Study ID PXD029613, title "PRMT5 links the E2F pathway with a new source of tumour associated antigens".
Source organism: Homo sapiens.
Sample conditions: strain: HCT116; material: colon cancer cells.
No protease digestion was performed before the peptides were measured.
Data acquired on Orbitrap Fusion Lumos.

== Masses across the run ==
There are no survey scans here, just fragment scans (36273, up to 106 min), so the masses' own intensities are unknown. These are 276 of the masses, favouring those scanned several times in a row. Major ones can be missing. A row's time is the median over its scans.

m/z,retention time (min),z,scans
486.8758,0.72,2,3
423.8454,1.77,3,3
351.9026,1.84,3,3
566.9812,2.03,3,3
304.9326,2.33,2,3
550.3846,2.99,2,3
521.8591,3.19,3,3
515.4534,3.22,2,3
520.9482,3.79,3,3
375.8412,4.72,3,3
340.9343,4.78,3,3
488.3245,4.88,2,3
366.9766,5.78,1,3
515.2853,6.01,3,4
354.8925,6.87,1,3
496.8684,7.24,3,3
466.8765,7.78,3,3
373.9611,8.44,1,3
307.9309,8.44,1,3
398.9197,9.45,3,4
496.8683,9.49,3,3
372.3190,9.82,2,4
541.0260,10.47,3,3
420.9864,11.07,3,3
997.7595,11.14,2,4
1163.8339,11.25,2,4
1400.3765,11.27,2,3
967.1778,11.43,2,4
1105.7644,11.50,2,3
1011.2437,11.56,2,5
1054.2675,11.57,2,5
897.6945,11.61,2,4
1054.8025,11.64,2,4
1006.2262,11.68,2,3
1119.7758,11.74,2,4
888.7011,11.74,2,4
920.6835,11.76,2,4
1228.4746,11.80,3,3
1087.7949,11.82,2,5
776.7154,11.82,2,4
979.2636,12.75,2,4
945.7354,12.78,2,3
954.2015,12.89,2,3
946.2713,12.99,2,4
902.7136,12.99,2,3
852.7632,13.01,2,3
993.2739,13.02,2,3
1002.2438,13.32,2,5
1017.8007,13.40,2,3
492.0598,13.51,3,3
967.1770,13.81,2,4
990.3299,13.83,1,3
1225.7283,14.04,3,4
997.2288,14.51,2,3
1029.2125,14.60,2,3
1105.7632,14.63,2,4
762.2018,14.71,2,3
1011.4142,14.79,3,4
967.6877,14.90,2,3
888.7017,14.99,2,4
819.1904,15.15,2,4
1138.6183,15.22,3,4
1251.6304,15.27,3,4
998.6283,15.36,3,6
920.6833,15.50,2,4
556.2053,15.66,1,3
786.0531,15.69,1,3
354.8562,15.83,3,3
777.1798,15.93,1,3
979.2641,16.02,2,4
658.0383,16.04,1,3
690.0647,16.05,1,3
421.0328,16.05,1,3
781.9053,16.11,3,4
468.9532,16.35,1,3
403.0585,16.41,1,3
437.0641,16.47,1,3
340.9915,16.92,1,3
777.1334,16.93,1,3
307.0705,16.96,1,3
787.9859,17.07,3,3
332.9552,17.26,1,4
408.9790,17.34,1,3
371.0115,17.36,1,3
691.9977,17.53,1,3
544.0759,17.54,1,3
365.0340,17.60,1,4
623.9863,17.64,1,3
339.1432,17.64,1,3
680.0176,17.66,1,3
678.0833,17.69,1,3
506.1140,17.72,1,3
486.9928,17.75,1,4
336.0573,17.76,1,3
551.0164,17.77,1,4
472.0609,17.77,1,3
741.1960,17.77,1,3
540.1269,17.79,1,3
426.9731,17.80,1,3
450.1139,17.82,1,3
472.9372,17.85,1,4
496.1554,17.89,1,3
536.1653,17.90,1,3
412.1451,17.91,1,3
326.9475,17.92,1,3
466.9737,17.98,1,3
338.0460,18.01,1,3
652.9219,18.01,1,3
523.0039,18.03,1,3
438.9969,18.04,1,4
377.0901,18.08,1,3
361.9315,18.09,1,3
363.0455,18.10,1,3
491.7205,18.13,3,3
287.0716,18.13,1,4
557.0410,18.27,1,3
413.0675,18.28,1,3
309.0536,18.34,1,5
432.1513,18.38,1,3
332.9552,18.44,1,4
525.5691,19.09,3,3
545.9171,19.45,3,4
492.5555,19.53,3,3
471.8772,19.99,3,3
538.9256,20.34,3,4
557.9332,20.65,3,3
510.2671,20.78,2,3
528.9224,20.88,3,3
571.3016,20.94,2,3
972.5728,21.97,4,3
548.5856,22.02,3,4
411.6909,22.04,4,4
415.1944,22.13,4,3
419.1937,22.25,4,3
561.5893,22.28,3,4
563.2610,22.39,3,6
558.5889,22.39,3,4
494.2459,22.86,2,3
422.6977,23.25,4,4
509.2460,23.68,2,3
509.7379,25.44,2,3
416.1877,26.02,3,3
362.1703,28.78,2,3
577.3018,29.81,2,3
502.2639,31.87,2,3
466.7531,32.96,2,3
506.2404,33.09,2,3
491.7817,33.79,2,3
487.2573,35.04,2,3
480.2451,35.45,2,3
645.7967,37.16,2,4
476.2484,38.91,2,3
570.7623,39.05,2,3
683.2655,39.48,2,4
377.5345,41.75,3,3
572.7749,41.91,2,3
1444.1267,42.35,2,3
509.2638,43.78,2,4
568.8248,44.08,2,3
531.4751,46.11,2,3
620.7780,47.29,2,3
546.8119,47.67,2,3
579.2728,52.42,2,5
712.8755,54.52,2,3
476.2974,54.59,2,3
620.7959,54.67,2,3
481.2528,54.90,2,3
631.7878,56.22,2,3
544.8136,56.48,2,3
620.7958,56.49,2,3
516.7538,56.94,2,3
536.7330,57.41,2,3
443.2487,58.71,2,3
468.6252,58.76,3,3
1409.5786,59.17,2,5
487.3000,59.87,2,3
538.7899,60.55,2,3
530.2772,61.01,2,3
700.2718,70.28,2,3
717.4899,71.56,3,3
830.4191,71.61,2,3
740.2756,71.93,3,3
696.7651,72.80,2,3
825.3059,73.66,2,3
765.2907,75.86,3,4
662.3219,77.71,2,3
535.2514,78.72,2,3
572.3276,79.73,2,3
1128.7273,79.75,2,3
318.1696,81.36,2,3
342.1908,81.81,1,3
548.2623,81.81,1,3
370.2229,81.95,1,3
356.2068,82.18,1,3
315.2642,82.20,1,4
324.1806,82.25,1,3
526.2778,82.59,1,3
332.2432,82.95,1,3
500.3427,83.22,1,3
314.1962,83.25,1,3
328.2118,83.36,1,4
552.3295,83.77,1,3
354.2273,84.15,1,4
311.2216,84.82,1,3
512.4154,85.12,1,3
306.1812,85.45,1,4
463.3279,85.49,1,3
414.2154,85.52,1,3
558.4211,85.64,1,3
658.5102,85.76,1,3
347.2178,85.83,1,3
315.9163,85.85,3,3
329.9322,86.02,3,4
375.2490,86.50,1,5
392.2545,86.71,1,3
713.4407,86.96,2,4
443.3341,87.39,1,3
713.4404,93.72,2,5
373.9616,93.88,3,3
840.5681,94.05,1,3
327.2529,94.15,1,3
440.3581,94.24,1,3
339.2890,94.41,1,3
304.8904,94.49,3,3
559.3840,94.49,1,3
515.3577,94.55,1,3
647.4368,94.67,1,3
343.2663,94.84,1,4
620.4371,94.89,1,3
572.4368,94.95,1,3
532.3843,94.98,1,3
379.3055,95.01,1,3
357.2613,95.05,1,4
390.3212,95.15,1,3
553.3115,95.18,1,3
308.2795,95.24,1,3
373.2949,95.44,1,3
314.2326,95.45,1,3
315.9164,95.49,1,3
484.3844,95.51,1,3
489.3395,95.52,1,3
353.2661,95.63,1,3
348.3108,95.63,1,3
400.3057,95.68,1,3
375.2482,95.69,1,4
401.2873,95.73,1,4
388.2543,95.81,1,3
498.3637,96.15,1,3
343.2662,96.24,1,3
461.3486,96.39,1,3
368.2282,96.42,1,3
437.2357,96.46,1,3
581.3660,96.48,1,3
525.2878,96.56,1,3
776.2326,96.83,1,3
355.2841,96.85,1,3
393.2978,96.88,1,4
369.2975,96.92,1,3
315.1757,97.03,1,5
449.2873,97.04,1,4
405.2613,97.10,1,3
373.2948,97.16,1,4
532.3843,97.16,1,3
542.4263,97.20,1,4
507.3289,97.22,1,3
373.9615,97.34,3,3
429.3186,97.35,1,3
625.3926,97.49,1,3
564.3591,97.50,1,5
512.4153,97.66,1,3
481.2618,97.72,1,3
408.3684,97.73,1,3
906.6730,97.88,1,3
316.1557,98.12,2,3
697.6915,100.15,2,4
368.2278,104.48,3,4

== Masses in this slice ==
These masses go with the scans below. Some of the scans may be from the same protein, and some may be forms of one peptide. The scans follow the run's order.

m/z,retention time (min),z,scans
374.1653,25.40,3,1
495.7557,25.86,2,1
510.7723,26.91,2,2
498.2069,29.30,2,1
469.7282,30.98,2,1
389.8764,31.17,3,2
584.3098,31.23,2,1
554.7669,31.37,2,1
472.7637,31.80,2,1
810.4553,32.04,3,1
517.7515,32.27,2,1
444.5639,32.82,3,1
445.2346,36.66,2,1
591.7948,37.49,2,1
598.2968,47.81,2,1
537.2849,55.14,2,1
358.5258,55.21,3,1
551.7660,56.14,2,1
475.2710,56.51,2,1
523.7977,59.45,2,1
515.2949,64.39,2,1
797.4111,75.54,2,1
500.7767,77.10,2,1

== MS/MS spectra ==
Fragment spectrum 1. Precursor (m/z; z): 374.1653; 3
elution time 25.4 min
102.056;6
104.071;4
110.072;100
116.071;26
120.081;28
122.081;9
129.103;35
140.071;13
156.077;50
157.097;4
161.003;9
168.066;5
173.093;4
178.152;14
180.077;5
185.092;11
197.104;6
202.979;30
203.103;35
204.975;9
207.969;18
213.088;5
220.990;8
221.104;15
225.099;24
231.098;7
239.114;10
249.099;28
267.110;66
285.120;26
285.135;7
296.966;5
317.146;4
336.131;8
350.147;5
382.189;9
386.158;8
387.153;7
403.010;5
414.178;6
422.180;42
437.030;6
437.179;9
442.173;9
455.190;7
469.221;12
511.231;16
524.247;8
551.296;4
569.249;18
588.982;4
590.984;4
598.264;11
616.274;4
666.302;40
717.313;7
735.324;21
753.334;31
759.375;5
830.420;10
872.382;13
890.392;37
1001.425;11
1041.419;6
Ranked matches: {"TEHSPFHEH": 0.99}
From: Hsp70-binding protein 1 (HSPBP1, Q9NZL4)
Peak annotations:
102.056;6 E immonium
104.071;4 unassigned
110.072;100 H immonium
116.071;26 unassigned
120.081;28 F immonium
122.081;9 unassigned
129.103;35 unassigned
140.071;13 unassigned
156.077;50 y1+
157.097;4 int SP-CO
161.003;9 unassigned
168.066;5 unassigned
173.093;4 unassigned
178.152;14 unassigned
180.077;5 unassigned
185.092;11 int SP
197.104;6 int HS-CO
202.979;30 unassigned
203.103;35 a2+
204.975;9 unassigned
207.969;18 unassigned
213.088;5 b2-H2O+
220.990;8 unassigned
221.104;15 unassigned
225.099;24 int HS
231.098;7 b2+
239.114;10 unassigned
249.099;28 unassigned
267.110;66 y2-H2O+
285.120;26 y2+
285.135;7 int FH
296.966;5 unassigned
317.146;4 unassigned
336.131;8 unassigned
350.147;5 b3-H2O+
382.189;9 int PFH
386.158;8 unassigned
387.153;7 unassigned
403.010;5 unassigned
414.178;6 int FHE
422.180;42 y3+
437.030;6 unassigned
437.179;9 b4-H2O+
442.173;9 unassigned
455.190;7 b4+
469.221;12 int HSPF
511.231;16 int PFHE
524.247;8 unassigned
551.296;4 unassigned
569.249;18 y4+
588.982;4 unassigned
590.984;4 unassigned
598.264;11 unassigned
616.274;4 unassigned
666.302;40 y5+
717.313;7 unassigned
735.324;21 y6-H2O+
753.334;31 y6+
759.375;5 unassigned
830.420;10 unassigned
872.382;13 y7-H2O+
890.392;37 y7+
1001.425;11 y8-H2O+
1041.419;6 unassigned

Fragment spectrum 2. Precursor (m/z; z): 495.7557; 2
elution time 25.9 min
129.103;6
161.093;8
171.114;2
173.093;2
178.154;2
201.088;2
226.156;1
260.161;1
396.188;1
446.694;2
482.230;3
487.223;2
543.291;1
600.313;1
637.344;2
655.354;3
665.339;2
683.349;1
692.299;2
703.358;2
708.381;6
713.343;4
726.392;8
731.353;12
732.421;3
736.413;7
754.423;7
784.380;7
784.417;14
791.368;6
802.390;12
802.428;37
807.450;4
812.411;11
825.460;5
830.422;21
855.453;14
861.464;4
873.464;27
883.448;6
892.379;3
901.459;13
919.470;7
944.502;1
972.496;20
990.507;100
Ranked matches: {"EERKGMVAA": 0.99}
From: Ribosyldihydronicotinamide dehydrogenase [quinone] (NQO2, P16083)
Peak annotations:
129.103;6 unassigned
161.093;8 y2+
171.114;2 unassigned
173.093;2 unassigned
178.154;2 unassigned
201.088;2 unassigned
226.156;1 unassigned
260.161;1 y3+
396.188;1 unassigned
446.694;2 unassigned
482.230;3 unassigned
487.223;2 unassigned
543.291;1 b4+
600.313;1 b5+
637.344;2 unassigned
655.354;3 unassigned
665.339;2 unassigned
683.349;1 unassigned
692.299;2 unassigned
703.358;2 a6+
708.381;6 unassigned
713.343;4 b6-H2O+
726.392;8 unassigned
731.353;12 b6+
732.421;3 y7+
736.413;7 unassigned
754.423;7 unassigned
784.380;7 unassigned
784.417;14 unassigned
791.368;6 unassigned
802.390;12 unassigned
802.428;37 a7+
807.450;4 unassigned
812.411;11 b7-H2O+
825.460;5 unassigned
830.422;21 b7+
855.453;14 unassigned
861.464;4 y8+
873.464;27 a8+
883.448;6 b8-H2O+
892.379;3 unassigned
901.459;13 b8+
919.470;7 unassigned
944.502;1 unassigned
972.496;20 unassigned
990.507;100 precursor+

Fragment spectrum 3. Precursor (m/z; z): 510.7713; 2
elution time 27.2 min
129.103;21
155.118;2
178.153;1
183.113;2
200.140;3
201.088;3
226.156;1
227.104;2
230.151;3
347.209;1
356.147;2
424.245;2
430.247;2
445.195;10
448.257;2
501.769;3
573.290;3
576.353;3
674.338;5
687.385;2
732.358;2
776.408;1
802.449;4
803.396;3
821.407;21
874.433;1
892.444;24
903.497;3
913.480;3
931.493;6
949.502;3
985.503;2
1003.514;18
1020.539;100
Ranked matches: {"KAFTKPEEA": 0.99}
From: Trifunctional purine biosynthetic protein adenosine-3 (GART, P22102)
Peak annotations:
129.103;21 unassigned
155.118;2 unassigned
178.153;1 unassigned
183.113;2 b2-NH3+
200.140;3 b2+
201.088;3 y2-H2O+
226.156;1 unassigned
227.104;2 unassigned
230.151;3 unassigned
347.209;1 b3+
356.147;2 int PEE
424.245;2 unassigned
430.247;2 b4-H2O+
445.195;10 y4+
448.257;2 b4+
501.769;3 precursor-H2O++
573.290;3 y5+
576.353;3 b5+
674.338;5 y6+
687.385;2 unassigned
732.358;2 unassigned
776.408;1 unassigned
802.449;4 b7+
803.396;3 y7-H2O+
821.407;21 y7+
874.433;1 y8-H2O+
892.444;24 y8+
903.497;3 a8+
913.480;3 b8-H2O+
931.493;6 b8+
949.502;3 unassigned
985.503;2 unassigned
1003.514;18 unassigned
1020.539;100 precursor+

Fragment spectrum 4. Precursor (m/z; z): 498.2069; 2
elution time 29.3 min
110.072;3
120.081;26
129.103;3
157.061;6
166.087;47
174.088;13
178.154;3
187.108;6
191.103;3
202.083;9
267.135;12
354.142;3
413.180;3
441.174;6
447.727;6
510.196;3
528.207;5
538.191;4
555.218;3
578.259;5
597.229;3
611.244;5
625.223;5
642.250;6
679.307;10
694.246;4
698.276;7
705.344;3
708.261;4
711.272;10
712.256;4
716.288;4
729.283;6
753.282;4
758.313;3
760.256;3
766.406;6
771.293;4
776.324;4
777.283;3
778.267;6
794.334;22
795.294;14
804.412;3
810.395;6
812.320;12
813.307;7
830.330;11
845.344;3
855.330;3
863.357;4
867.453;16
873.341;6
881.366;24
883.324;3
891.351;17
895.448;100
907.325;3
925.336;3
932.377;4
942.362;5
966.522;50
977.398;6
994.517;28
Ranked matches: {"NSDTHSSTF": 0.99}
From: Glyceraldehyde-3-phosphate dehydrogenase (GAPDH, P04406)
Peak annotations:
110.072;3 H immonium
120.081;26 F immonium
129.103;3 unassigned
157.061;6 unassigned
166.087;47 y1+
174.088;13 a2+
178.154;3 unassigned
187.108;6 unassigned
191.103;3 unassigned
202.083;9 b2+
267.135;12 y2+
354.142;3 int DTH
413.180;3 int THSS
441.174;6 int SDTH
447.727;6 unassigned
510.196;3 unassigned
528.207;5 unassigned
538.191;4 b5-NH3+
555.218;3 b5+
578.259;5 y5+
597.229;3 unassigned
611.244;5 unassigned
625.223;5 b6-NH3+
642.250;6 b6+
679.307;10 y6+
694.246;4 unassigned
698.276;7 unassigned
705.344;3 unassigned
708.261;4 unassigned
711.272;10 b7-H2O+
712.256;4 b7-NH3+
716.288;4 unassigned
729.283;6 b7+
753.282;4 unassigned
758.313;3 unassigned
760.256;3 unassigned
766.406;6 unassigned
771.293;4 unassigned
776.324;4 y7-H2O+
777.283;3 unassigned
778.267;6 unassigned
794.334;22 y7+
795.294;14 unassigned
804.412;3 unassigned
810.395;6 unassigned
812.320;12 b8-H2O+
813.307;7 b8-NH3+
830.330;11 b8+
845.344;3 unassigned
855.330;3 unassigned
863.357;4 y8-H2O+
867.453;16 unassigned
873.341;6 unassigned
881.366;24 y8+
883.324;3 unassigned
891.351;17 unassigned
895.448;100 unassigned
907.325;3 unassigned
925.336;3 unassigned
932.377;4 unassigned
942.362;5 unassigned
966.522;50 unassigned
977.398;6 unassigned
994.517;28 unassigned

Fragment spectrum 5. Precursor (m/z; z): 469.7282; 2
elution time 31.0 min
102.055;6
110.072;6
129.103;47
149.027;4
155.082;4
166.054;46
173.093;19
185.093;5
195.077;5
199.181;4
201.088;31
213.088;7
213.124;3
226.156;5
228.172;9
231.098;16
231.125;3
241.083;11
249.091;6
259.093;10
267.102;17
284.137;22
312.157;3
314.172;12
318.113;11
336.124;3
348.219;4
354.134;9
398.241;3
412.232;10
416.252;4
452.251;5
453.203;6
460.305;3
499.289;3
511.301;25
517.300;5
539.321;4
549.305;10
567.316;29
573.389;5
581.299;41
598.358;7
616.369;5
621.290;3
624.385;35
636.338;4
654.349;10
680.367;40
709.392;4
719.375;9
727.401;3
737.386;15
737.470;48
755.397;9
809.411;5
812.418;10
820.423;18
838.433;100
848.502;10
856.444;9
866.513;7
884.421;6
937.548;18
Ranked matches: {"EEVKVSTM[Oxidation]": 0.99}
From: CCR4-NOT transcription complex subunit 4 (CNOT4, O95628)
Peak annotations:
102.055;6 a1+
110.072;6 unassigned
129.103;47 unassigned
149.027;4 unassigned
155.082;4 unassigned
166.054;46 y1+
173.093;19 unassigned
185.093;5 unassigned
195.077;5 unassigned
199.181;4 unassigned
201.088;31 unassigned
213.088;7 unassigned
213.124;3 unassigned
226.156;5 unassigned
228.172;9 unassigned
231.098;16 a2+
231.125;3 unassigned
241.083;11 b2-H2O+
249.091;6 y2-H2O+
259.093;10 b2+
267.102;17 y2+
284.137;22 unassigned
312.157;3 unassigned
314.172;12 unassigned
318.113;11 unassigned
336.124;3 y3-H2O+
348.219;4 unassigned
354.134;9 y3+
398.241;3 unassigned
412.232;10 unassigned
416.252;4 int KVST
452.251;5 unassigned
453.203;6 y4+
460.305;3 unassigned
499.289;3 unassigned
511.301;25 unassigned
517.300;5 y5-CH4SO+
539.321;4 unassigned
549.305;10 unassigned
567.316;29 b5-H2O+
573.389;5 unassigned
581.299;41 y5+
598.358;7 unassigned
616.369;5 y6-CH4SO+
621.290;3 unassigned
624.385;35 unassigned
636.338;4 unassigned
654.349;10 b6-H2O+
680.367;40 y6+
709.392;4 unassigned
719.375;9 unassigned
727.401;3 unassigned
737.386;15 unassigned
737.470;48 unassigned
755.397;9 b7-H2O+
809.411;5 y7+
812.418;10 unassigned
820.423;18 unassigned
838.433;100 unassigned
848.502;10 unassigned
856.444;9 unassigned
866.513;7 unassigned
884.421;6 unassigned
937.548;18 unassigned
Another precursor seems to contribute: AELLVKHGA (2+), giving b2+ 201.09, y3+ 284.14, b3+ 314.17, y4+ 412.23, y5+ 511.30, y6+ 624.39, y7+ 737.47, b8+ 848.50, y8+ 866.51

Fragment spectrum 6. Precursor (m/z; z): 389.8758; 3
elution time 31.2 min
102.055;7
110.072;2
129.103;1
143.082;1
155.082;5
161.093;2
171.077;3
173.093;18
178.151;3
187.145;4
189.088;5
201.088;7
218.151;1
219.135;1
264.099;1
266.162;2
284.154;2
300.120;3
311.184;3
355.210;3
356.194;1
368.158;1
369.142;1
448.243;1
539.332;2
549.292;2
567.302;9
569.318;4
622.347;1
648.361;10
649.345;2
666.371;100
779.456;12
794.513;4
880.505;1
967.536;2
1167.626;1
Ranked matches: {"AESTLPGRHTV": 0.99}
From: Histone-arginine methyltransferase METTL23 (METTL23, Q86XA0)
Peak annotations:
102.055;7 E immonium
110.072;2 H immonium
129.103;1 unassigned
143.082;1 unassigned
155.082;5 int PG
161.093;2 int ST-CO
171.077;3 int ST-H2O
173.093;18 a2+
178.151;3 unassigned
187.145;4 unassigned
189.088;5 int ST
201.088;7 b2+
218.151;1 unassigned
219.135;1 y2+
264.099;1 unassigned
266.162;2 unassigned
284.154;2 unassigned
300.120;3 unassigned
311.184;3 int PGR
355.210;3 unassigned
356.194;1 y3+
368.158;1 unassigned
369.142;1 unassigned
448.243;1 int PGRH
539.332;2 unassigned
549.292;2 int PGRHT
567.302;9 unassigned
569.318;4 y5+
622.347;1 unassigned
648.361;10 y6-H2O+
649.345;2 y6-NH3+
666.371;100 y6+
779.456;12 y7+
794.513;4 unassigned
880.505;1 y8+
967.536;2 y9+
1167.626;1 unassigned

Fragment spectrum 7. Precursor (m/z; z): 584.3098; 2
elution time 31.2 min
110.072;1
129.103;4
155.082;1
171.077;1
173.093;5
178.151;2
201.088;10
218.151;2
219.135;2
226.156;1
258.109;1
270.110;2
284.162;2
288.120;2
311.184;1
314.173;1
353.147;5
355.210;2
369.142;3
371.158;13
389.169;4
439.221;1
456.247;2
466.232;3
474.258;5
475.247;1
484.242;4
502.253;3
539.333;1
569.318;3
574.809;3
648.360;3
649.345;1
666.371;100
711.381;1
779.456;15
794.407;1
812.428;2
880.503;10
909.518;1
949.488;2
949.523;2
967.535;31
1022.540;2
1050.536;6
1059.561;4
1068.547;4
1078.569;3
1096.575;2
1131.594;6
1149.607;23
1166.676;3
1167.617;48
The same neutral mass as scan 6, at another charge and at about the same time. The peaks in common include that scan's b2+, y2+, y5+, y6+, y7+, y8+ and y9+.
Ranked matches: {"AESTLPGRHTV": 0.99}
From: Histone-arginine methyltransferase METTL23 (METTL23, Q86XA0)
Peak annotations:
110.072;1 H immonium
129.103;4 unassigned
155.082;1 int PG
171.077;1 unassigned
173.093;5 a2+
178.151;2 unassigned
201.088;10 b2+
218.151;2 unassigned
219.135;2 y2+
226.156;1 unassigned
258.109;1 unassigned
270.110;2 b3-H2O+
284.162;2 unassigned
288.120;2 b3+
311.184;1 int PGR
314.173;1 unassigned
353.147;5 unassigned
355.210;2 unassigned
369.142;3 unassigned
371.158;13 b4-H2O+
389.169;4 b4+
439.221;1 unassigned
456.247;2 unassigned
466.232;3 unassigned
474.258;5 a5+
475.247;1 b9++
484.242;4 b5-H2O+
502.253;3 b5+
539.333;1 unassigned
569.318;3 y5+
574.809;3 unassigned
648.360;3 y6-H2O+
649.345;1 y6-NH3+
666.371;100 y6+
711.381;1 unassigned
779.456;15 y7+
794.407;1 unassigned
812.428;2 b8+
880.503;10 y8+
909.518;1 unassigned
949.488;2 b9+
949.523;2 y9-H2O+
967.535;31 y9+
1022.540;2 a10+
1050.536;6 b10+
1059.561;4 unassigned
1068.547;4 unassigned
1078.569;3 y10-H2O+
1096.575;2 y10+
1131.594;6 unassigned
1149.607;23 unassigned
1166.676;3 unassigned
1167.617;48 precursor+

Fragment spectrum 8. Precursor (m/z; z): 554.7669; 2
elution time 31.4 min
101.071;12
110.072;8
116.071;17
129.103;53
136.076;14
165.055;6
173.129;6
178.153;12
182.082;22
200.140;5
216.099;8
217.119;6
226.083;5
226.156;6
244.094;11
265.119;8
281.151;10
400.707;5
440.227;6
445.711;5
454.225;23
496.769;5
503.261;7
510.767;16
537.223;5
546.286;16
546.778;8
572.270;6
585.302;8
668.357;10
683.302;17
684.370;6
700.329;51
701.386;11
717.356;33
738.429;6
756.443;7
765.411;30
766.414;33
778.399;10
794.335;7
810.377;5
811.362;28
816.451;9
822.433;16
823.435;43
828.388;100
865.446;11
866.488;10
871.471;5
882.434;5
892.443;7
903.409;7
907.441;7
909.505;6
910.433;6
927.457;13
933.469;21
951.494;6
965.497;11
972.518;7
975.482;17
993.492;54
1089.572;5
Ranked matches: {"NEKEAQQVY": 0.99}
From: Prostaglandin E synthase 2 (PTGES2, Q9H7Z7)
Peak annotations:
101.071;12 Q immonium
110.072;8 unassigned
116.071;17 unassigned
129.103;53 unassigned
136.076;14 Y immonium
165.055;6 unassigned
173.129;6 unassigned
178.153;12 unassigned
182.082;22 y1+
200.140;5 unassigned
216.099;8 a2+
217.119;6 unassigned
226.083;5 b2-H2O+
226.156;6 unassigned
244.094;11 b2+
265.119;8 unassigned
281.151;10 y2+
400.707;5 unassigned
440.227;6 unassigned
445.711;5 unassigned
454.225;23 unassigned
496.769;5 unassigned
503.261;7 unassigned
510.767;16 unassigned
537.223;5 unassigned
546.286;16 unassigned
546.778;8 unassigned
572.270;6 b5+
585.302;8 unassigned
668.357;10 unassigned
683.302;17 b6-NH3+
684.370;6 unassigned
700.329;51 b6+
701.386;11 unassigned
717.356;33 unassigned
738.429;6 unassigned
756.443;7 unassigned
765.411;30 unassigned
766.414;33 unassigned
778.399;10 unassigned
794.335;7 unassigned
810.377;5 b7-H2O+
811.362;28 b7-NH3+
816.451;9 unassigned
822.433;16 unassigned
823.435;43 unassigned
828.388;100 b7+
865.446;11 y7+
866.488;10 unassigned
871.471;5 unassigned
882.434;5 unassigned
892.443;7 unassigned
903.409;7 unassigned
907.441;7 unassigned
909.505;6 unassigned
910.433;6 b8-NH3+
927.457;13 b8+
933.469;21 unassigned
951.494;6 unassigned
965.497;11 unassigned
972.518;7 unassigned
975.482;17 unassigned
993.492;54 unassigned
1089.572;5 unassigned

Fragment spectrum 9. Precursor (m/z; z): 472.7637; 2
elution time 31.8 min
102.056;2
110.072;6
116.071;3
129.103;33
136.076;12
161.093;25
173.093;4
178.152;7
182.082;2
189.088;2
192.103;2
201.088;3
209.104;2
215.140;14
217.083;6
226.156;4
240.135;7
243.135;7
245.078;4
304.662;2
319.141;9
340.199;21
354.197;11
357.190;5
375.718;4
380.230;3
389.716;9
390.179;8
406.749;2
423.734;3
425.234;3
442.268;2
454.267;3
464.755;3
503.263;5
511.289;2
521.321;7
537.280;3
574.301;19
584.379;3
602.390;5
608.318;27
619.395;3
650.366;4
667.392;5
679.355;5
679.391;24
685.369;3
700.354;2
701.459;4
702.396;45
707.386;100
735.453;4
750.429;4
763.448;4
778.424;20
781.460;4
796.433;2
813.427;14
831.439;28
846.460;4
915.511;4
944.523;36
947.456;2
Ranked matches: {"IEKAIAHY": 0.95}
From: Alpha-soluble NSF attachment protein (NAPA, P54920) (or a close relative)
Peak annotations:
102.056;2 E immonium
110.072;6 H immonium
116.071;3 unassigned
129.103;33 unassigned
136.076;12 Y immonium
161.093;25 unassigned
173.093;4 unassigned
178.152;7 unassigned
182.082;2 y1+
189.088;2 unassigned
192.103;2 unassigned
201.088;3 unassigned
209.104;2 unassigned
215.140;14 a2+
217.083;6 unassigned
226.156;4 unassigned
240.135;7 unassigned
243.135;7 b2+
245.078;4 unassigned
304.662;2 unassigned
319.141;9 y2+
340.199;21 unassigned
354.197;11 unassigned
357.190;5 unassigned
375.718;4 unassigned
380.230;3 unassigned
389.716;9 unassigned
390.179;8 y3+
406.749;2 unassigned
423.734;3 unassigned
425.234;3 unassigned
442.268;2 b4+
454.267;3 unassigned
464.755;3 unassigned
503.263;5 y4+
511.289;2 unassigned
521.321;7 unassigned
537.280;3 unassigned
574.301;19 y5+
584.379;3 unassigned
602.390;5 unassigned
608.318;27 unassigned
619.395;3 unassigned
650.366;4 unassigned
667.392;5 unassigned
679.355;5 unassigned
679.391;24 unassigned
685.369;3 y6-NH3+
700.354;2 unassigned
701.459;4 unassigned
702.396;45 y6+
707.386;100 unassigned
735.453;4 a7+
750.429;4 unassigned
763.448;4 b7+
778.424;20 unassigned
781.460;4 unassigned
796.433;2 unassigned
813.427;14 y7-H2O+
831.439;28 y7+
846.460;4 unassigned
915.511;4 unassigned
944.523;36 precursor+
947.456;2 unassigned

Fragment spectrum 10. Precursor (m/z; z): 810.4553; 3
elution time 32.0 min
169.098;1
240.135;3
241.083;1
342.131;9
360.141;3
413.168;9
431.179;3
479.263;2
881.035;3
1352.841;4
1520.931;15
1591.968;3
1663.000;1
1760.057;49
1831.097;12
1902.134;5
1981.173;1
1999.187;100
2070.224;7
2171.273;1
Ranked matches: {"[Acetyl]-SETAPAAPAAPAPAEKTPVKKKAR": 0.90}
From: Histone H1.4 (H1-4, P10412)
Peak annotations:
169.098;1 int AP
240.135;3 int APA
241.083;1 b2-H2O+
342.131;9 b3-H2O+
360.141;3 b3+
413.168;9 b4-H2O+
431.179;3 b4+
479.263;2 int PAAPAA
881.035;3 unassigned
1352.841;4 y12+
1520.931;15 y14+
1591.968;3 y15+
1663.000;1 y16+
1760.057;49 y17+
1831.097;12 y18+
1902.134;5 y19+
1981.173;1 y20-H2O+
1999.187;100 y20+
2070.224;7 y21+
2171.273;1 y22+

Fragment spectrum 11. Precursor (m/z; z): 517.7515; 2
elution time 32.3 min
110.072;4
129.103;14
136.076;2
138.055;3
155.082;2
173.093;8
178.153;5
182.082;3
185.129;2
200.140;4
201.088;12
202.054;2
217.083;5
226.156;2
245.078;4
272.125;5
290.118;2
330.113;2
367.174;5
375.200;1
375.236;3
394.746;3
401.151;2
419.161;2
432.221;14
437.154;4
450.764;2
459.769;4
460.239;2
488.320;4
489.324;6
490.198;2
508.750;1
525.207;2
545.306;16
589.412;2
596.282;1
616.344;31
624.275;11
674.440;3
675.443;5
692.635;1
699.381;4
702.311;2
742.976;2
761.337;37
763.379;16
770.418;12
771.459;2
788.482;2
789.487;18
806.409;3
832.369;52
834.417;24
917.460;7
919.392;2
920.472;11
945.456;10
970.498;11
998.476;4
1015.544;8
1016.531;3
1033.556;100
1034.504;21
Ranked matches: {"AEAM[Oxidation]ALGREA": 0.99}
From: DNA polymerase delta catalytic subunit (POLD1, P28340)
Peak annotations:
110.072;4 unassigned
129.103;14 unassigned
136.076;2 unassigned
138.055;3 unassigned
155.082;2 unassigned
173.093;8 a2+
178.153;5 unassigned
182.082;3 unassigned
185.129;2 unassigned
200.140;4 unassigned
201.088;12 b2+
202.054;2 unassigned
217.083;5 unassigned
226.156;2 unassigned
245.078;4 unassigned
272.125;5 b3+
290.118;2 int AM[Oxidation]A
330.113;2 unassigned
367.174;5 unassigned
375.200;1 y3+
375.236;3 unassigned
394.746;3 unassigned
401.151;2 b4-H2O+
419.161;2 b4+
432.221;14 y4+
437.154;4 unassigned
450.764;2 unassigned
459.769;4 unassigned
460.239;2 unassigned
488.320;4 unassigned
489.324;6 unassigned
490.198;2 b5+
508.750;1 precursor-H2O++
525.207;2 unassigned
545.306;16 y5+
589.412;2 unassigned
596.282;1 unassigned
616.344;31 y6+
624.275;11 unassigned
674.440;3 unassigned
675.443;5 unassigned
692.635;1 unassigned
699.381;4 y7-CH4SO+
702.311;2 unassigned
742.976;2 unassigned
761.337;37 unassigned
763.379;16 y7+
770.418;12 y8-CH4SO+
771.459;2 unassigned
788.482;2 unassigned
789.487;18 unassigned
806.409;3 unassigned
832.369;52 unassigned
834.417;24 y8+
917.460;7 a9+
919.392;2 unassigned
920.472;11 unassigned
945.456;10 b9+
970.498;11 unassigned
998.476;4 unassigned
1015.544;8 unassigned
1016.531;3 unassigned
1033.556;100 unassigned
1034.504;21 precursor+

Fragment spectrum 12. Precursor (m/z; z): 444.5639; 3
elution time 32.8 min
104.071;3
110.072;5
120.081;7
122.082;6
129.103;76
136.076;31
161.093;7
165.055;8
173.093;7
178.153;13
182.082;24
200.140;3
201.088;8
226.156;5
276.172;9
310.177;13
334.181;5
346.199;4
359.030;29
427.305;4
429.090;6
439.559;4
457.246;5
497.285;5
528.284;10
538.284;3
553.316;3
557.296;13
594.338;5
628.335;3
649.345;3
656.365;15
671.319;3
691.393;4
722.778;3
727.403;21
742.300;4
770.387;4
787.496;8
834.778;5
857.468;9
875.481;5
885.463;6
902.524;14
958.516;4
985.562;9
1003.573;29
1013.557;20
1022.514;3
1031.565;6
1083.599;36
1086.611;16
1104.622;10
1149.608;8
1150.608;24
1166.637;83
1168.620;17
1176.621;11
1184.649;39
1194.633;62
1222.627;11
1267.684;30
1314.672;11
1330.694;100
Ranked matches: {"M[Oxidation]TDRVGKAFKY": 0.99}
From: AF4/FMR2 family member 1 (AFF1, P51825)
Peak annotations:
104.071;3 unassigned
110.072;5 unassigned
120.081;7 F immonium
122.082;6 unassigned
129.103;76 unassigned
136.076;31 Y immonium
161.093;7 unassigned
165.055;8 unassigned
173.093;7 unassigned
178.153;13 unassigned
182.082;24 y1+
200.140;3 unassigned
201.088;8 unassigned
226.156;5 unassigned
276.172;9 unassigned
310.177;13 y2+
334.181;5 unassigned
346.199;4 unassigned
359.030;29 unassigned
427.305;4 unassigned
429.090;6 unassigned
439.559;4 unassigned
457.246;5 y3+
497.285;5 unassigned
528.284;10 y4+
538.284;3 unassigned
553.316;3 unassigned
557.296;13 unassigned
594.338;5 unassigned
628.335;3 unassigned
649.345;3 unassigned
656.365;15 unassigned
671.319;3 unassigned
691.393;4 unassigned
722.778;3 unassigned
727.403;21 unassigned
742.300;4 unassigned
770.387;4 unassigned
787.496;8 unassigned
834.778;5 unassigned
857.468;9 unassigned
875.481;5 unassigned
885.463;6 unassigned
902.524;14 unassigned
958.516;4 b9-CH4SO+
985.562;9 unassigned
1003.573;29 unassigned
1013.557;20 unassigned
1022.514;3 b9+
1031.565;6 unassigned
1083.599;36 y9+
1086.611;16 b10-CH4SO+
1104.622;10 unassigned
1149.608;8 unassigned
1150.608;24 b10+
1166.637;83 y10-H2O+
1168.620;17 unassigned
1176.621;11 unassigned
1184.649;39 y10+
1194.633;62 unassigned
1222.627;11 unassigned
1267.684;30 unassigned
1314.672;11 unassigned
1330.694;100 unassigned

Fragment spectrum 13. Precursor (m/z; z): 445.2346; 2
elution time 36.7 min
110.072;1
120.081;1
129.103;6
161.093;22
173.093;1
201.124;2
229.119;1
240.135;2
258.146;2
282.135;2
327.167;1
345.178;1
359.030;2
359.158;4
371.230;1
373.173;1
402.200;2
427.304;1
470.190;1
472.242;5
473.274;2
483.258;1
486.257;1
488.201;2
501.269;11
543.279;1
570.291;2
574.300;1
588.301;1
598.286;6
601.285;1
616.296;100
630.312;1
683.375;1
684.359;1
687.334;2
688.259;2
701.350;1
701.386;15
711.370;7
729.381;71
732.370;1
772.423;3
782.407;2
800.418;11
Ranked matches: {"KESGVDIAA": 0.99}
From: Trifunctional purine biosynthetic protein adenosine-3 (GART, P22102)
Peak annotations:
110.072;1 unassigned
120.081;1 unassigned
129.103;6 unassigned
161.093;22 y2+
173.093;1 unassigned
201.124;2 int DI-CO
229.119;1 int DI
240.135;2 b2-H2O+
258.146;2 b2+
282.135;2 unassigned
327.167;1 b3-H2O+
345.178;1 b3+
359.030;2 unassigned
359.158;4 int SGVD
371.230;1 unassigned
373.173;1 int ESGV
402.200;2 b4+
427.304;1 unassigned
470.190;1 unassigned
472.242;5 unassigned
473.274;2 a5+
483.258;1 b5-H2O+
486.257;1 unassigned
488.201;2 unassigned
501.269;11 b5+
543.279;1 unassigned
570.291;2 unassigned
574.300;1 unassigned
588.301;1 a6+
598.286;6 b6-H2O+
601.285;1 unassigned
616.296;100 b6+
630.312;1 unassigned
683.375;1 unassigned
684.359;1 unassigned
687.334;2 unassigned
688.259;2 unassigned
701.350;1 unassigned
701.386;15 a7+
711.370;7 b7-H2O+
729.381;71 b7+
732.370;1 unassigned
772.423;3 a8+
782.407;2 b8-H2O+
800.418;11 b8+

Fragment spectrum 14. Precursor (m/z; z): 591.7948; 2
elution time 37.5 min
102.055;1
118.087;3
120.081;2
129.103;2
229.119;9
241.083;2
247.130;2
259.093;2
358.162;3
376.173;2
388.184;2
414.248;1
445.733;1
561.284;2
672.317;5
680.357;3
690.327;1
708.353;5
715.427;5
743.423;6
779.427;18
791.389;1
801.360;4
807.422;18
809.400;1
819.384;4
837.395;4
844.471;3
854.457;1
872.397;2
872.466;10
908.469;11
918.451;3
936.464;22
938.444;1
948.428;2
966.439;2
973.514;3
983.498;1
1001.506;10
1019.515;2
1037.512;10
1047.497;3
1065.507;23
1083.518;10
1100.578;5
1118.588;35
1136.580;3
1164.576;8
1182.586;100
Ranked matches: {"REKM[Oxidation]FVEEV": 0.99}
From: Alanine--tRNA ligase, cytoplasmic (AARS1, P49588)
Peak annotations:
102.055;1 E immonium
118.087;3 y1+
120.081;2 F immonium
129.103;2 unassigned
229.119;9 y2-H2O+
241.083;2 unassigned
247.130;2 y2+
259.093;2 unassigned
358.162;3 y3-H2O+
376.173;2 y3+
388.184;2 unassigned
414.248;1 b3+
445.733;1 unassigned
561.284;2 b4+
672.317;5 unassigned
680.357;3 a5+
690.327;1 unassigned
708.353;5 b5+
715.427;5 unassigned
743.423;6 b6-CH4SO+
779.427;18 a6+
791.389;1 unassigned
801.360;4 unassigned
807.422;18 b6+
809.400;1 unassigned
819.384;4 unassigned
837.395;4 unassigned
844.471;3 unassigned
854.457;1 unassigned
872.397;2 unassigned
872.466;10 b7-CH4SO+
908.469;11 a7+
918.451;3 b7-H2O+
936.464;22 b7+
938.444;1 unassigned
948.428;2 unassigned
966.439;2 unassigned
973.514;3 unassigned
983.498;1 unassigned
1001.506;10 b8-CH4SO+
1019.515;2 unassigned
1037.512;10 a8+
1047.497;3 b8-H2O+
1065.507;23 b8+
1083.518;10 unassigned
1100.578;5 unassigned
1118.588;35 unassigned
1136.580;3 unassigned
1164.576;8 unassigned
1182.586;100 precursor+

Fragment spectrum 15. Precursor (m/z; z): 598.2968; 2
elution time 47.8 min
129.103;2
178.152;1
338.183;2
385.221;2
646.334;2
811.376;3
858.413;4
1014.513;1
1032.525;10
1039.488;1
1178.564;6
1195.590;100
Ranked matches: {"RLDFNPDRY": 0.90}
From: Lanosterol 14-alpha demethylase (CYP51A1, Q16850)
Peak annotations:
129.103;2 unassigned
178.152;1 unassigned
338.183;2 y2+
385.221;2 b3+
646.334;2 b5+
811.376;3 y6+
858.413;4 b7+
1014.513;1 b8+
1032.525;10 unassigned
1039.488;1 y8+
1178.564;6 unassigned
1195.590;100 precursor+

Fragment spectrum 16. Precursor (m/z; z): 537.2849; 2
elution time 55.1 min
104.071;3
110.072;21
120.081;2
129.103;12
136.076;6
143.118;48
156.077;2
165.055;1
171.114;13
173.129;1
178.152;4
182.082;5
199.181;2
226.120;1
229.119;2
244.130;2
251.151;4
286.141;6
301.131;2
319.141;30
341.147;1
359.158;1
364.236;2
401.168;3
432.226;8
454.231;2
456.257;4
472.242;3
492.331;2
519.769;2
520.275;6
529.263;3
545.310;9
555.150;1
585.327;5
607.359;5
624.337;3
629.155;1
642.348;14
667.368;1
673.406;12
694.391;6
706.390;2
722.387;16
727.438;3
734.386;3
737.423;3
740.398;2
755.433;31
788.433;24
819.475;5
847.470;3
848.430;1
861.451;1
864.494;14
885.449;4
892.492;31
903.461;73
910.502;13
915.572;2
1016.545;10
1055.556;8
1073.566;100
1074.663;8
Ranked matches: {"GLDDKLLHY": 0.99}
From: Swi5-dependent recombination DNA repair protein 1 homolog (SFR1, Q86XK3)
Peak annotations:
104.071;3 unassigned
110.072;21 H immonium
120.081;2 unassigned
129.103;12 unassigned
136.076;6 Y immonium
143.118;48 a2+
156.077;2 unassigned
165.055;1 unassigned
171.114;13 b2+
173.129;1 unassigned
178.152;4 unassigned
182.082;5 y1+
199.181;2 unassigned
226.120;1 unassigned
229.119;2 int LD
244.130;2 int DK
251.151;4 int LH
286.141;6 b3+
301.131;2 y2-H2O+
319.141;30 y2+
341.147;1 unassigned
359.158;1 int DDK
364.236;2 int LLH
401.168;3 b4+
432.226;8 y3+
454.231;2 unassigned
456.257;4 unassigned
472.242;3 int LDDK
492.331;2 int KLLH
519.769;2 unassigned
520.275;6 unassigned
529.263;3 b5+
545.310;9 y4+
555.150;1 unassigned
585.327;5 unassigned
607.359;5 unassigned
624.337;3 b6-H2O+
629.155;1 unassigned
642.348;14 b6+
667.368;1 unassigned
673.406;12 y5+
694.391;6 unassigned
706.390;2 unassigned
722.387;16 unassigned
727.438;3 a7+
734.386;3 unassigned
737.423;3 b7-H2O+
740.398;2 unassigned
755.433;31 b7+
788.433;24 y6+
819.475;5 unassigned
847.470;3 unassigned
848.430;1 unassigned
861.451;1 unassigned
864.494;14 a8+
885.449;4 y7-H2O+
892.492;31 b8+
903.461;73 y7+
910.502;13 unassigned
915.572;2 unassigned
1016.545;10 y8+
1055.556;8 unassigned
1073.566;100 precursor+
1074.663;8 unassigned

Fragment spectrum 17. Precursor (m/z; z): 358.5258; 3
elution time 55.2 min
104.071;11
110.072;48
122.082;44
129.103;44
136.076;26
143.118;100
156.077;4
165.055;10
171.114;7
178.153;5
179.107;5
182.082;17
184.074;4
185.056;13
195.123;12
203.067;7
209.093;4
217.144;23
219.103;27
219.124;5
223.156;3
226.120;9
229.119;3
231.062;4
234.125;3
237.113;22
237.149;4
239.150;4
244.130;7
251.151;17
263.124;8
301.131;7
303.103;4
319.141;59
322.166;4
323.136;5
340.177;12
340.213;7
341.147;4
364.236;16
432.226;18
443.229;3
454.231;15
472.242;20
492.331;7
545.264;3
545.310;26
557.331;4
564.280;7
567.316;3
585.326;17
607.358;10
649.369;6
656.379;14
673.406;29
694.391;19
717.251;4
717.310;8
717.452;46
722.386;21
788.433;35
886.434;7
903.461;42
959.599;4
The same neutral mass as scan 16, in a different charge state and at about the same time. Recurring here: scan 16's b2+, y1+, y2+, y3+, y4+, y5+, y6+ and y7+.
Ranked matches: {"GLDDKLLHY": 0.99}
From: Swi5-dependent recombination DNA repair protein 1 homolog (SFR1, Q86XK3)
Peak annotations:
104.071;11 unassigned
110.072;48 H immonium
122.082;44 unassigned
129.103;44 unassigned
136.076;26 Y immonium
143.118;100 a2+
156.077;4 unassigned
165.055;10 unassigned
171.114;7 b2+
178.153;5 unassigned
179.107;5 unassigned
182.082;17 y1+
184.074;4 unassigned
185.056;13 unassigned
195.123;12 unassigned
203.067;7 int DD-CO
209.093;4 unassigned
217.144;23 unassigned
219.103;27 unassigned
219.124;5 unassigned
223.156;3 int LH-CO
226.120;9 unassigned
229.119;3 int LD
231.062;4 int DD
234.125;3 unassigned
237.113;22 unassigned
237.149;4 unassigned
239.150;4 unassigned
244.130;7 int DK
251.151;17 int LH
263.124;8 unassigned
301.131;7 y2-H2O+
303.103;4 unassigned
319.141;59 y2+
322.166;4 unassigned
323.136;5 unassigned
340.177;12 unassigned
340.213;7 unassigned
341.147;4 unassigned
364.236;16 int LLH
432.226;18 y3+
443.229;3 y7-H2O++
454.231;15 unassigned
472.242;20 int LDDK
492.331;7 int KLLH
545.264;3 unassigned
545.310;26 y4+
557.331;4 unassigned
564.280;7 unassigned
567.316;3 unassigned
585.326;17 unassigned
607.358;10 unassigned
649.369;6 unassigned
656.379;14 y5-NH3+
673.406;29 y5+
694.391;19 unassigned
717.251;4 unassigned
717.310;8 unassigned
717.452;46 unassigned
722.386;21 unassigned
788.433;35 y6+
886.434;7 y7-NH3+
903.461;42 y7+
959.599;4 unassigned

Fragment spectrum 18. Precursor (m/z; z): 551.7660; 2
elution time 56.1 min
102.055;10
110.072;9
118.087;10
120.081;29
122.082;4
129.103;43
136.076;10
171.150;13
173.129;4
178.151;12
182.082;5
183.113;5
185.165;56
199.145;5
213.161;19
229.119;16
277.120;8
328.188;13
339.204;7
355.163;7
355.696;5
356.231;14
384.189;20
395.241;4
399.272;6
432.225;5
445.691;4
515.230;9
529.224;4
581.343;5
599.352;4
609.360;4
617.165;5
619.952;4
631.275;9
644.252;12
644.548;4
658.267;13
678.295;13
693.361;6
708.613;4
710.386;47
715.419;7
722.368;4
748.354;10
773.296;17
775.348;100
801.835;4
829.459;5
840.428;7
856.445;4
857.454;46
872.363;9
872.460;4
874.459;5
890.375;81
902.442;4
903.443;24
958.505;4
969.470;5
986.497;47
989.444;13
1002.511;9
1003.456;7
Ranked matches: {"LVDPYMHEV": 0.99}
From: Transcription initiation factor TFIID subunit 2 (TAF2, Q6P1X5)
Peak annotations:
102.055;10 E immonium
110.072;9 H immonium
118.087;10 y1+
120.081;29 unassigned
122.082;4 unassigned
129.103;43 unassigned
136.076;10 Y immonium
171.150;13 unassigned
173.129;4 unassigned
178.151;12 unassigned
182.082;5 unassigned
183.113;5 unassigned
185.165;56 a2+
199.145;5 unassigned
213.161;19 b2+
229.119;16 y2-H2O+
277.120;8 unassigned
328.188;13 b3+
339.204;7 unassigned
355.163;7 unassigned
355.696;5 unassigned
356.231;14 unassigned
384.189;20 y3+
395.241;4 unassigned
399.272;6 unassigned
432.225;5 unassigned
445.691;4 y7++
515.230;9 y4+
529.224;4 int PYMH
581.343;5 unassigned
599.352;4 unassigned
609.360;4 unassigned
617.165;5 unassigned
619.952;4 unassigned
631.275;9 unassigned
644.252;12 unassigned
644.548;4 unassigned
658.267;13 int PYMHE
678.295;13 y5+
693.361;6 unassigned
708.613;4 unassigned
710.386;47 unassigned
715.419;7 unassigned
722.368;4 unassigned
748.354;10 unassigned
773.296;17 unassigned
775.348;100 y6+
801.835;4 unassigned
829.459;5 unassigned
840.428;7 unassigned
856.445;4 unassigned
857.454;46 unassigned
872.363;9 y7-H2O+
872.460;4 unassigned
874.459;5 unassigned
890.375;81 y7+
902.442;4 unassigned
903.443;24 unassigned
958.505;4 unassigned
969.470;5 unassigned
986.497;47 unassigned
989.444;13 y8+
1002.511;9 unassigned
1003.456;7 unassigned

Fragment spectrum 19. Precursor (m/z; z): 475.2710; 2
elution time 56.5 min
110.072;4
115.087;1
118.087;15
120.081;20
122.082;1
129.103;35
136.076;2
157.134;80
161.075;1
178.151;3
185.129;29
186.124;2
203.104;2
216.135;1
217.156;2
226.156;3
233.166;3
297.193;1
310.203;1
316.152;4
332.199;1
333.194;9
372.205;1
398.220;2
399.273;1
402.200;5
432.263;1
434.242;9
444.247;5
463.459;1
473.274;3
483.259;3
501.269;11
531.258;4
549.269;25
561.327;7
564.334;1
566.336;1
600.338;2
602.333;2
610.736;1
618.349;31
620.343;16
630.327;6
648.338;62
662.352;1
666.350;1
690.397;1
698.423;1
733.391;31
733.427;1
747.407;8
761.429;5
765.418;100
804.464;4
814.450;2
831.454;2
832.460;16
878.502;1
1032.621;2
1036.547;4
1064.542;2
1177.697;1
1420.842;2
Ranked matches: {"ALFGKTDVV": 0.99}
From: Ankyrin repeat and SAM domain-containing protein 1A (ANKS1A, Q92625)
Peak annotations:
110.072;4 unassigned
115.087;1 unassigned
118.087;15 y1+
120.081;20 F immonium
122.082;1 unassigned
129.103;35 unassigned
136.076;2 unassigned
157.134;80 a2+
161.075;1 unassigned
178.151;3 unassigned
185.129;29 b2+
186.124;2 int GK
203.104;2 unassigned
216.135;1 unassigned
217.156;2 y2+
226.156;3 unassigned
233.166;3 unassigned
297.193;1 unassigned
310.203;1 unassigned
316.152;4 int TDV
332.199;1 b3+
333.194;9 int FGK
372.205;1 unassigned
398.220;2 unassigned
399.273;1 unassigned
402.200;5 int GKTD
432.263;1 unassigned
434.242;9 int FGKT
444.247;5 int KTDV
463.459;1 unassigned
473.274;3 unassigned
483.259;3 unassigned
501.269;11 unassigned
531.258;4 unassigned
549.269;25 unassigned
561.327;7 y5+
564.334;1 unassigned
566.336;1 unassigned
600.338;2 y6-H2O+
602.333;2 unassigned
610.736;1 unassigned
618.349;31 y6+
620.343;16 unassigned
630.327;6 unassigned
648.338;62 unassigned
662.352;1 unassigned
666.350;1 unassigned
690.397;1 unassigned
698.423;1 unassigned
733.391;31 b7+
733.427;1 unassigned
747.407;8 y7-H2O+
761.429;5 unassigned
765.418;100 y7+
804.464;4 a8+
814.450;2 b8-H2O+
831.454;2 unassigned
832.460;16 b8+
878.502;1 y8+
1032.621;2 unassigned
1036.547;4 unassigned
1064.542;2 unassigned
1177.697;1 unassigned
1420.842;2 unassigned

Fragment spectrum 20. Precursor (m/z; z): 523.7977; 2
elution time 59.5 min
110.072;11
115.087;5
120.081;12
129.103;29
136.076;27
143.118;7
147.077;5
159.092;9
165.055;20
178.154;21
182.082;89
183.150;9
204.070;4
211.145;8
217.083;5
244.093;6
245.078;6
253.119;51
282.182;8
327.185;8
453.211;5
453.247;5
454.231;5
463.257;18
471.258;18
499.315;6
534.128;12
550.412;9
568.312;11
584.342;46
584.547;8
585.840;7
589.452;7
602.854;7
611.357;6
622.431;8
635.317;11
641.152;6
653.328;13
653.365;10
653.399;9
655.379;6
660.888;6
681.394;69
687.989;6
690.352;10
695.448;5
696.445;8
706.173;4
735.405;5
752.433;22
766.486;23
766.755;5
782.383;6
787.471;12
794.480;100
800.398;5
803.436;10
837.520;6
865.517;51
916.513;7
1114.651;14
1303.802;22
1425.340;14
Ranked matches: {"NEKVLPLAY": 0.99}
From: Multiple inositol polyphosphate phosphatase 1 (MINPP1, Q9UNW1)
Peak annotations:
110.072;11 unassigned
115.087;5 unassigned
120.081;12 unassigned
129.103;29 unassigned
136.076;27 Y immonium
143.118;7 unassigned
147.077;5 unassigned
159.092;9 unassigned
165.055;20 unassigned
178.154;21 unassigned
182.082;89 y1+
183.150;9 int LP-CO
204.070;4 unassigned
211.145;8 int LP
217.083;5 unassigned
244.093;6 b2+
245.078;6 unassigned
253.119;51 y2+
282.182;8 int PLA
327.185;8 unassigned
453.211;5 unassigned
453.247;5 b4-H2O+
454.231;5 b4-NH3+
463.257;18 y4+
471.258;18 b4+
499.315;6 unassigned
534.128;12 unassigned
550.412;9 unassigned
568.312;11 unassigned
584.342;46 b5+
584.547;8 unassigned
585.840;7 unassigned
589.452;7 unassigned
602.854;7 unassigned
611.357;6 unassigned
622.431;8 unassigned
635.317;11 unassigned
641.152;6 unassigned
653.328;13 unassigned
653.365;10 unassigned
653.399;9 a6+
655.379;6 unassigned
660.888;6 unassigned
681.394;69 b6+
687.989;6 unassigned
690.352;10 unassigned
695.448;5 unassigned
696.445;8 unassigned
706.173;4 unassigned
735.405;5 unassigned
752.433;22 unassigned
766.486;23 a7+
766.755;5 unassigned
782.383;6 unassigned
787.471;12 unassigned
794.480;100 b7+
800.398;5 unassigned
803.436;10 unassigned
837.520;6 a8+
865.517;51 b8+
916.513;7 unassigned
1114.651;14 unassigned
1303.802;22 unassigned
1425.340;14 unassigned

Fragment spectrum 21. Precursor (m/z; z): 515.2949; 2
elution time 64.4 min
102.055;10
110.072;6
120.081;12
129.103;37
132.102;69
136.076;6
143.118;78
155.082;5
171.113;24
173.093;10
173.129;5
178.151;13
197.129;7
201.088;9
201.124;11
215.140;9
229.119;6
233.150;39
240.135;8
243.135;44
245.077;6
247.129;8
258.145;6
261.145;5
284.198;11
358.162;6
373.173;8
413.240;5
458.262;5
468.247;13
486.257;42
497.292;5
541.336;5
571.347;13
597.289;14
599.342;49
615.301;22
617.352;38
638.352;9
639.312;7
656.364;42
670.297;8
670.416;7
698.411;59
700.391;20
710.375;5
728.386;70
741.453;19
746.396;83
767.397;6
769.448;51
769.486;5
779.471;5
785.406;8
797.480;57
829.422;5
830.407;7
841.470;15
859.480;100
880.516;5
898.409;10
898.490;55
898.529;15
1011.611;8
Ranked matches: {"VALEKVEEL": 0.95}
From: Formin-like protein 3 (FMNL3, Q8IVF7)
Peak annotations:
102.055;10 E immonium
110.072;6 unassigned
120.081;12 unassigned
129.103;37 unassigned
132.102;69 y1+
136.076;6 unassigned
143.118;78 a2+
155.082;5 unassigned
171.113;24 b2+
173.093;10 unassigned
173.129;5 unassigned
178.151;13 unassigned
197.129;7 unassigned
201.088;9 unassigned
201.124;11 int VE-CO
215.140;9 unassigned
229.119;6 int VE
233.150;39 unassigned
240.135;8 int EK-H2O
243.135;44 y2-H2O+
245.077;6 unassigned
247.129;8 unassigned
258.145;6 int EK
261.145;5 y2+
284.198;11 b3+
358.162;6 int VEE
373.173;8 unassigned
413.240;5 b4+
458.262;5 unassigned
468.247;13 unassigned
486.257;42 int EKVE
497.292;5 unassigned
541.336;5 b5+
571.347;13 unassigned
597.289;14 unassigned
599.342;49 y5-H2O+
615.301;22 unassigned
617.352;38 y5+
638.352;9 unassigned
639.312;7 unassigned
656.364;42 unassigned
670.297;8 unassigned
670.416;7 unassigned
698.411;59 unassigned
700.391;20 unassigned
710.375;5 unassigned
728.386;70 y6-H2O+
741.453;19 a7+
746.396;83 y6+
767.397;6 unassigned
769.448;51 b7+
769.486;5 unassigned
779.471;5 unassigned
785.406;8 unassigned
797.480;57 unassigned
829.422;5 unassigned
830.407;7 unassigned
841.470;15 y7-H2O+
859.480;100 y7+
880.516;5 unassigned
898.409;10 unassigned
898.490;55 b8+
898.529;15 unassigned
1011.611;8 unassigned

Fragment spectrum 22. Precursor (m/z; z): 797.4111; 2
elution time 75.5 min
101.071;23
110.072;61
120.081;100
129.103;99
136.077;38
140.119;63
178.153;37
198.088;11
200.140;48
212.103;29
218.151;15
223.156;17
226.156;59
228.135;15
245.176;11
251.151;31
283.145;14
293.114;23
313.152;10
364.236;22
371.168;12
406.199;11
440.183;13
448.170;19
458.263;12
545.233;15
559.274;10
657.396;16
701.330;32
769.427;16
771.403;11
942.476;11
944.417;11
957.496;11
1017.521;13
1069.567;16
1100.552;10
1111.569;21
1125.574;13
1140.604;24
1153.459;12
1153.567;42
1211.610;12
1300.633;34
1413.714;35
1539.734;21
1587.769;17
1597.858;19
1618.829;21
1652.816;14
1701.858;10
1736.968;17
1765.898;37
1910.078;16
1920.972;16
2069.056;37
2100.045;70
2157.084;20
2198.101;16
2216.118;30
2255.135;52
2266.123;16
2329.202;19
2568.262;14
Ranked matches: no peptide assigned

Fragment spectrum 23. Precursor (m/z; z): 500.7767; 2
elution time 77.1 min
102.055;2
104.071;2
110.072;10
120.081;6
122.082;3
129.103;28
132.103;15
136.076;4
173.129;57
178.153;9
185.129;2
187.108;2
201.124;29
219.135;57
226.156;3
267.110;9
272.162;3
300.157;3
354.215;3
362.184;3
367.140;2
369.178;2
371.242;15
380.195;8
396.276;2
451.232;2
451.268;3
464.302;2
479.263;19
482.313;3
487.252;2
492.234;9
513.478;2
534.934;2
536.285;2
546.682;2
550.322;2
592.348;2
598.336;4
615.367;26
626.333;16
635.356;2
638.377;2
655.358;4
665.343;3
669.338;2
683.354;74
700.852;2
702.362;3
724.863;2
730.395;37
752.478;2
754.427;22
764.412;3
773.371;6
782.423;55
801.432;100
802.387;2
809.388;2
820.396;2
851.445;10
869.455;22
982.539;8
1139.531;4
Ranked matches: {"HELVFGVSL": 0.99}
From: Bleomycin hydrolase (BLMH, Q13867)
Peak annotations:
102.055;2 E immonium
104.071;2 unassigned
110.072;10 H immonium
120.081;6 F immonium
122.082;3 unassigned
129.103;28 unassigned
132.103;15 y1+
136.076;4 unassigned
173.129;57 unassigned
178.153;9 unassigned
185.129;2 unassigned
187.108;2 int VS
201.124;29 y2-H2O+
219.135;57 y2+
226.156;3 unassigned
267.110;9 b2+
272.162;3 unassigned
300.157;3 unassigned
354.215;3 unassigned
362.184;3 b3-H2O+
367.140;2 unassigned
369.178;2 unassigned
371.242;15 unassigned
380.195;8 b3+
396.276;2 unassigned
451.232;2 unassigned
451.268;3 a4+
464.302;2 unassigned
479.263;19 b4+
482.313;3 unassigned
487.252;2 unassigned
492.234;9 unassigned
513.478;2 unassigned
534.934;2 unassigned
536.285;2 unassigned
546.682;2 unassigned
550.322;2 unassigned
592.348;2 unassigned
598.336;4 a5+
615.367;26 unassigned
626.333;16 b5+
635.356;2 unassigned
638.377;2 unassigned
655.358;4 a6+
665.343;3 b6-H2O+
669.338;2 unassigned
683.354;74 b6+
700.852;2 unassigned
702.362;3 unassigned
724.863;2 unassigned
730.395;37 unassigned
752.478;2 unassigned
754.427;22 a7+
764.412;3 b7-H2O+
773.371;6 unassigned
782.423;55 b7+
801.432;100 unassigned
802.387;2 unassigned
809.388;2 unassigned
820.396;2 unassigned
851.445;10 b8-H2O+
869.455;22 b8+
982.539;8 unassigned
1139.531;4 unassigned

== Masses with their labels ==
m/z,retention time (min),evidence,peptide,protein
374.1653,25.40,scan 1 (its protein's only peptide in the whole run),TEHSPFHEH,HSPBP1 (rests on one peptide)
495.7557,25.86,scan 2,EERKGMVAA,NQO2
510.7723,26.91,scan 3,KAFTKPEEA,GART
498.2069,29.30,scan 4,NSDTHSSTF,GAPDH
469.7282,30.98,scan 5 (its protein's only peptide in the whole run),EEVKVSTM[Oxidation],CNOT4 (rests on one peptide)
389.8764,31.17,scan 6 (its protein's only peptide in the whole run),AESTLPGRHTV,METTL23 (rests on one peptide)
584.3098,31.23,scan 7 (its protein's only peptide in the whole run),AESTLPGRHTV,METTL23 (rests on one peptide)
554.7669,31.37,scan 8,NEKEAQQVY,PTGES2
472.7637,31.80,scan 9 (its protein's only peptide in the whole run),IEKAIAHY,NAPA (or a close relative) (rests on one peptide)
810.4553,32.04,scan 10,[Acetyl]-SETAPAAPAAPAPAEKTPVKKKAR,H1-4
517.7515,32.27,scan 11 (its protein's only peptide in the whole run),AEAM[Oxidation]ALGREA,POLD1 (rests on one peptide)
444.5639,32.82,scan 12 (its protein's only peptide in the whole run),M[Oxidation]TDRVGKAFKY,AFF1 (rests on one peptide)
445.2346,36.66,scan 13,KESGVDIAA,GART
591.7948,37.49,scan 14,REKM[Oxidation]FVEEV,AARS1
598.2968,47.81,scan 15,RLDFNPDRY,CYP51A1
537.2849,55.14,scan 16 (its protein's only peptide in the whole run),GLDDKLLHY,SFR1 (rests on one peptide)
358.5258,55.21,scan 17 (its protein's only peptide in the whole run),GLDDKLLHY,SFR1 (rests on one peptide)
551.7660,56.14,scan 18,LVDPYMHEV,TAF2
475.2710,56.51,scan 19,ALFGKTDVV,ANKS1A
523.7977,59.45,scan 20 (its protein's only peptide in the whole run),NEKVLPLAY,MINPP1 (rests on one peptide)
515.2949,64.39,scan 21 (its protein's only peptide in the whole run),VALEKVEEL,FMNL3 (rests on one peptide)
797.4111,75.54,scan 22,unknown,-
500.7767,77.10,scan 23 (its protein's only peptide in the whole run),HELVFGVSL,BLMH (rests on one peptide)

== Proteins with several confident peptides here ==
- Scans 3 and 13: 2 peptides of Trifunctional purine biosynthetic protein adenosine-3 (GART, P22102). These scans cover residues 125-133 and 438-446 of its 1010 residues.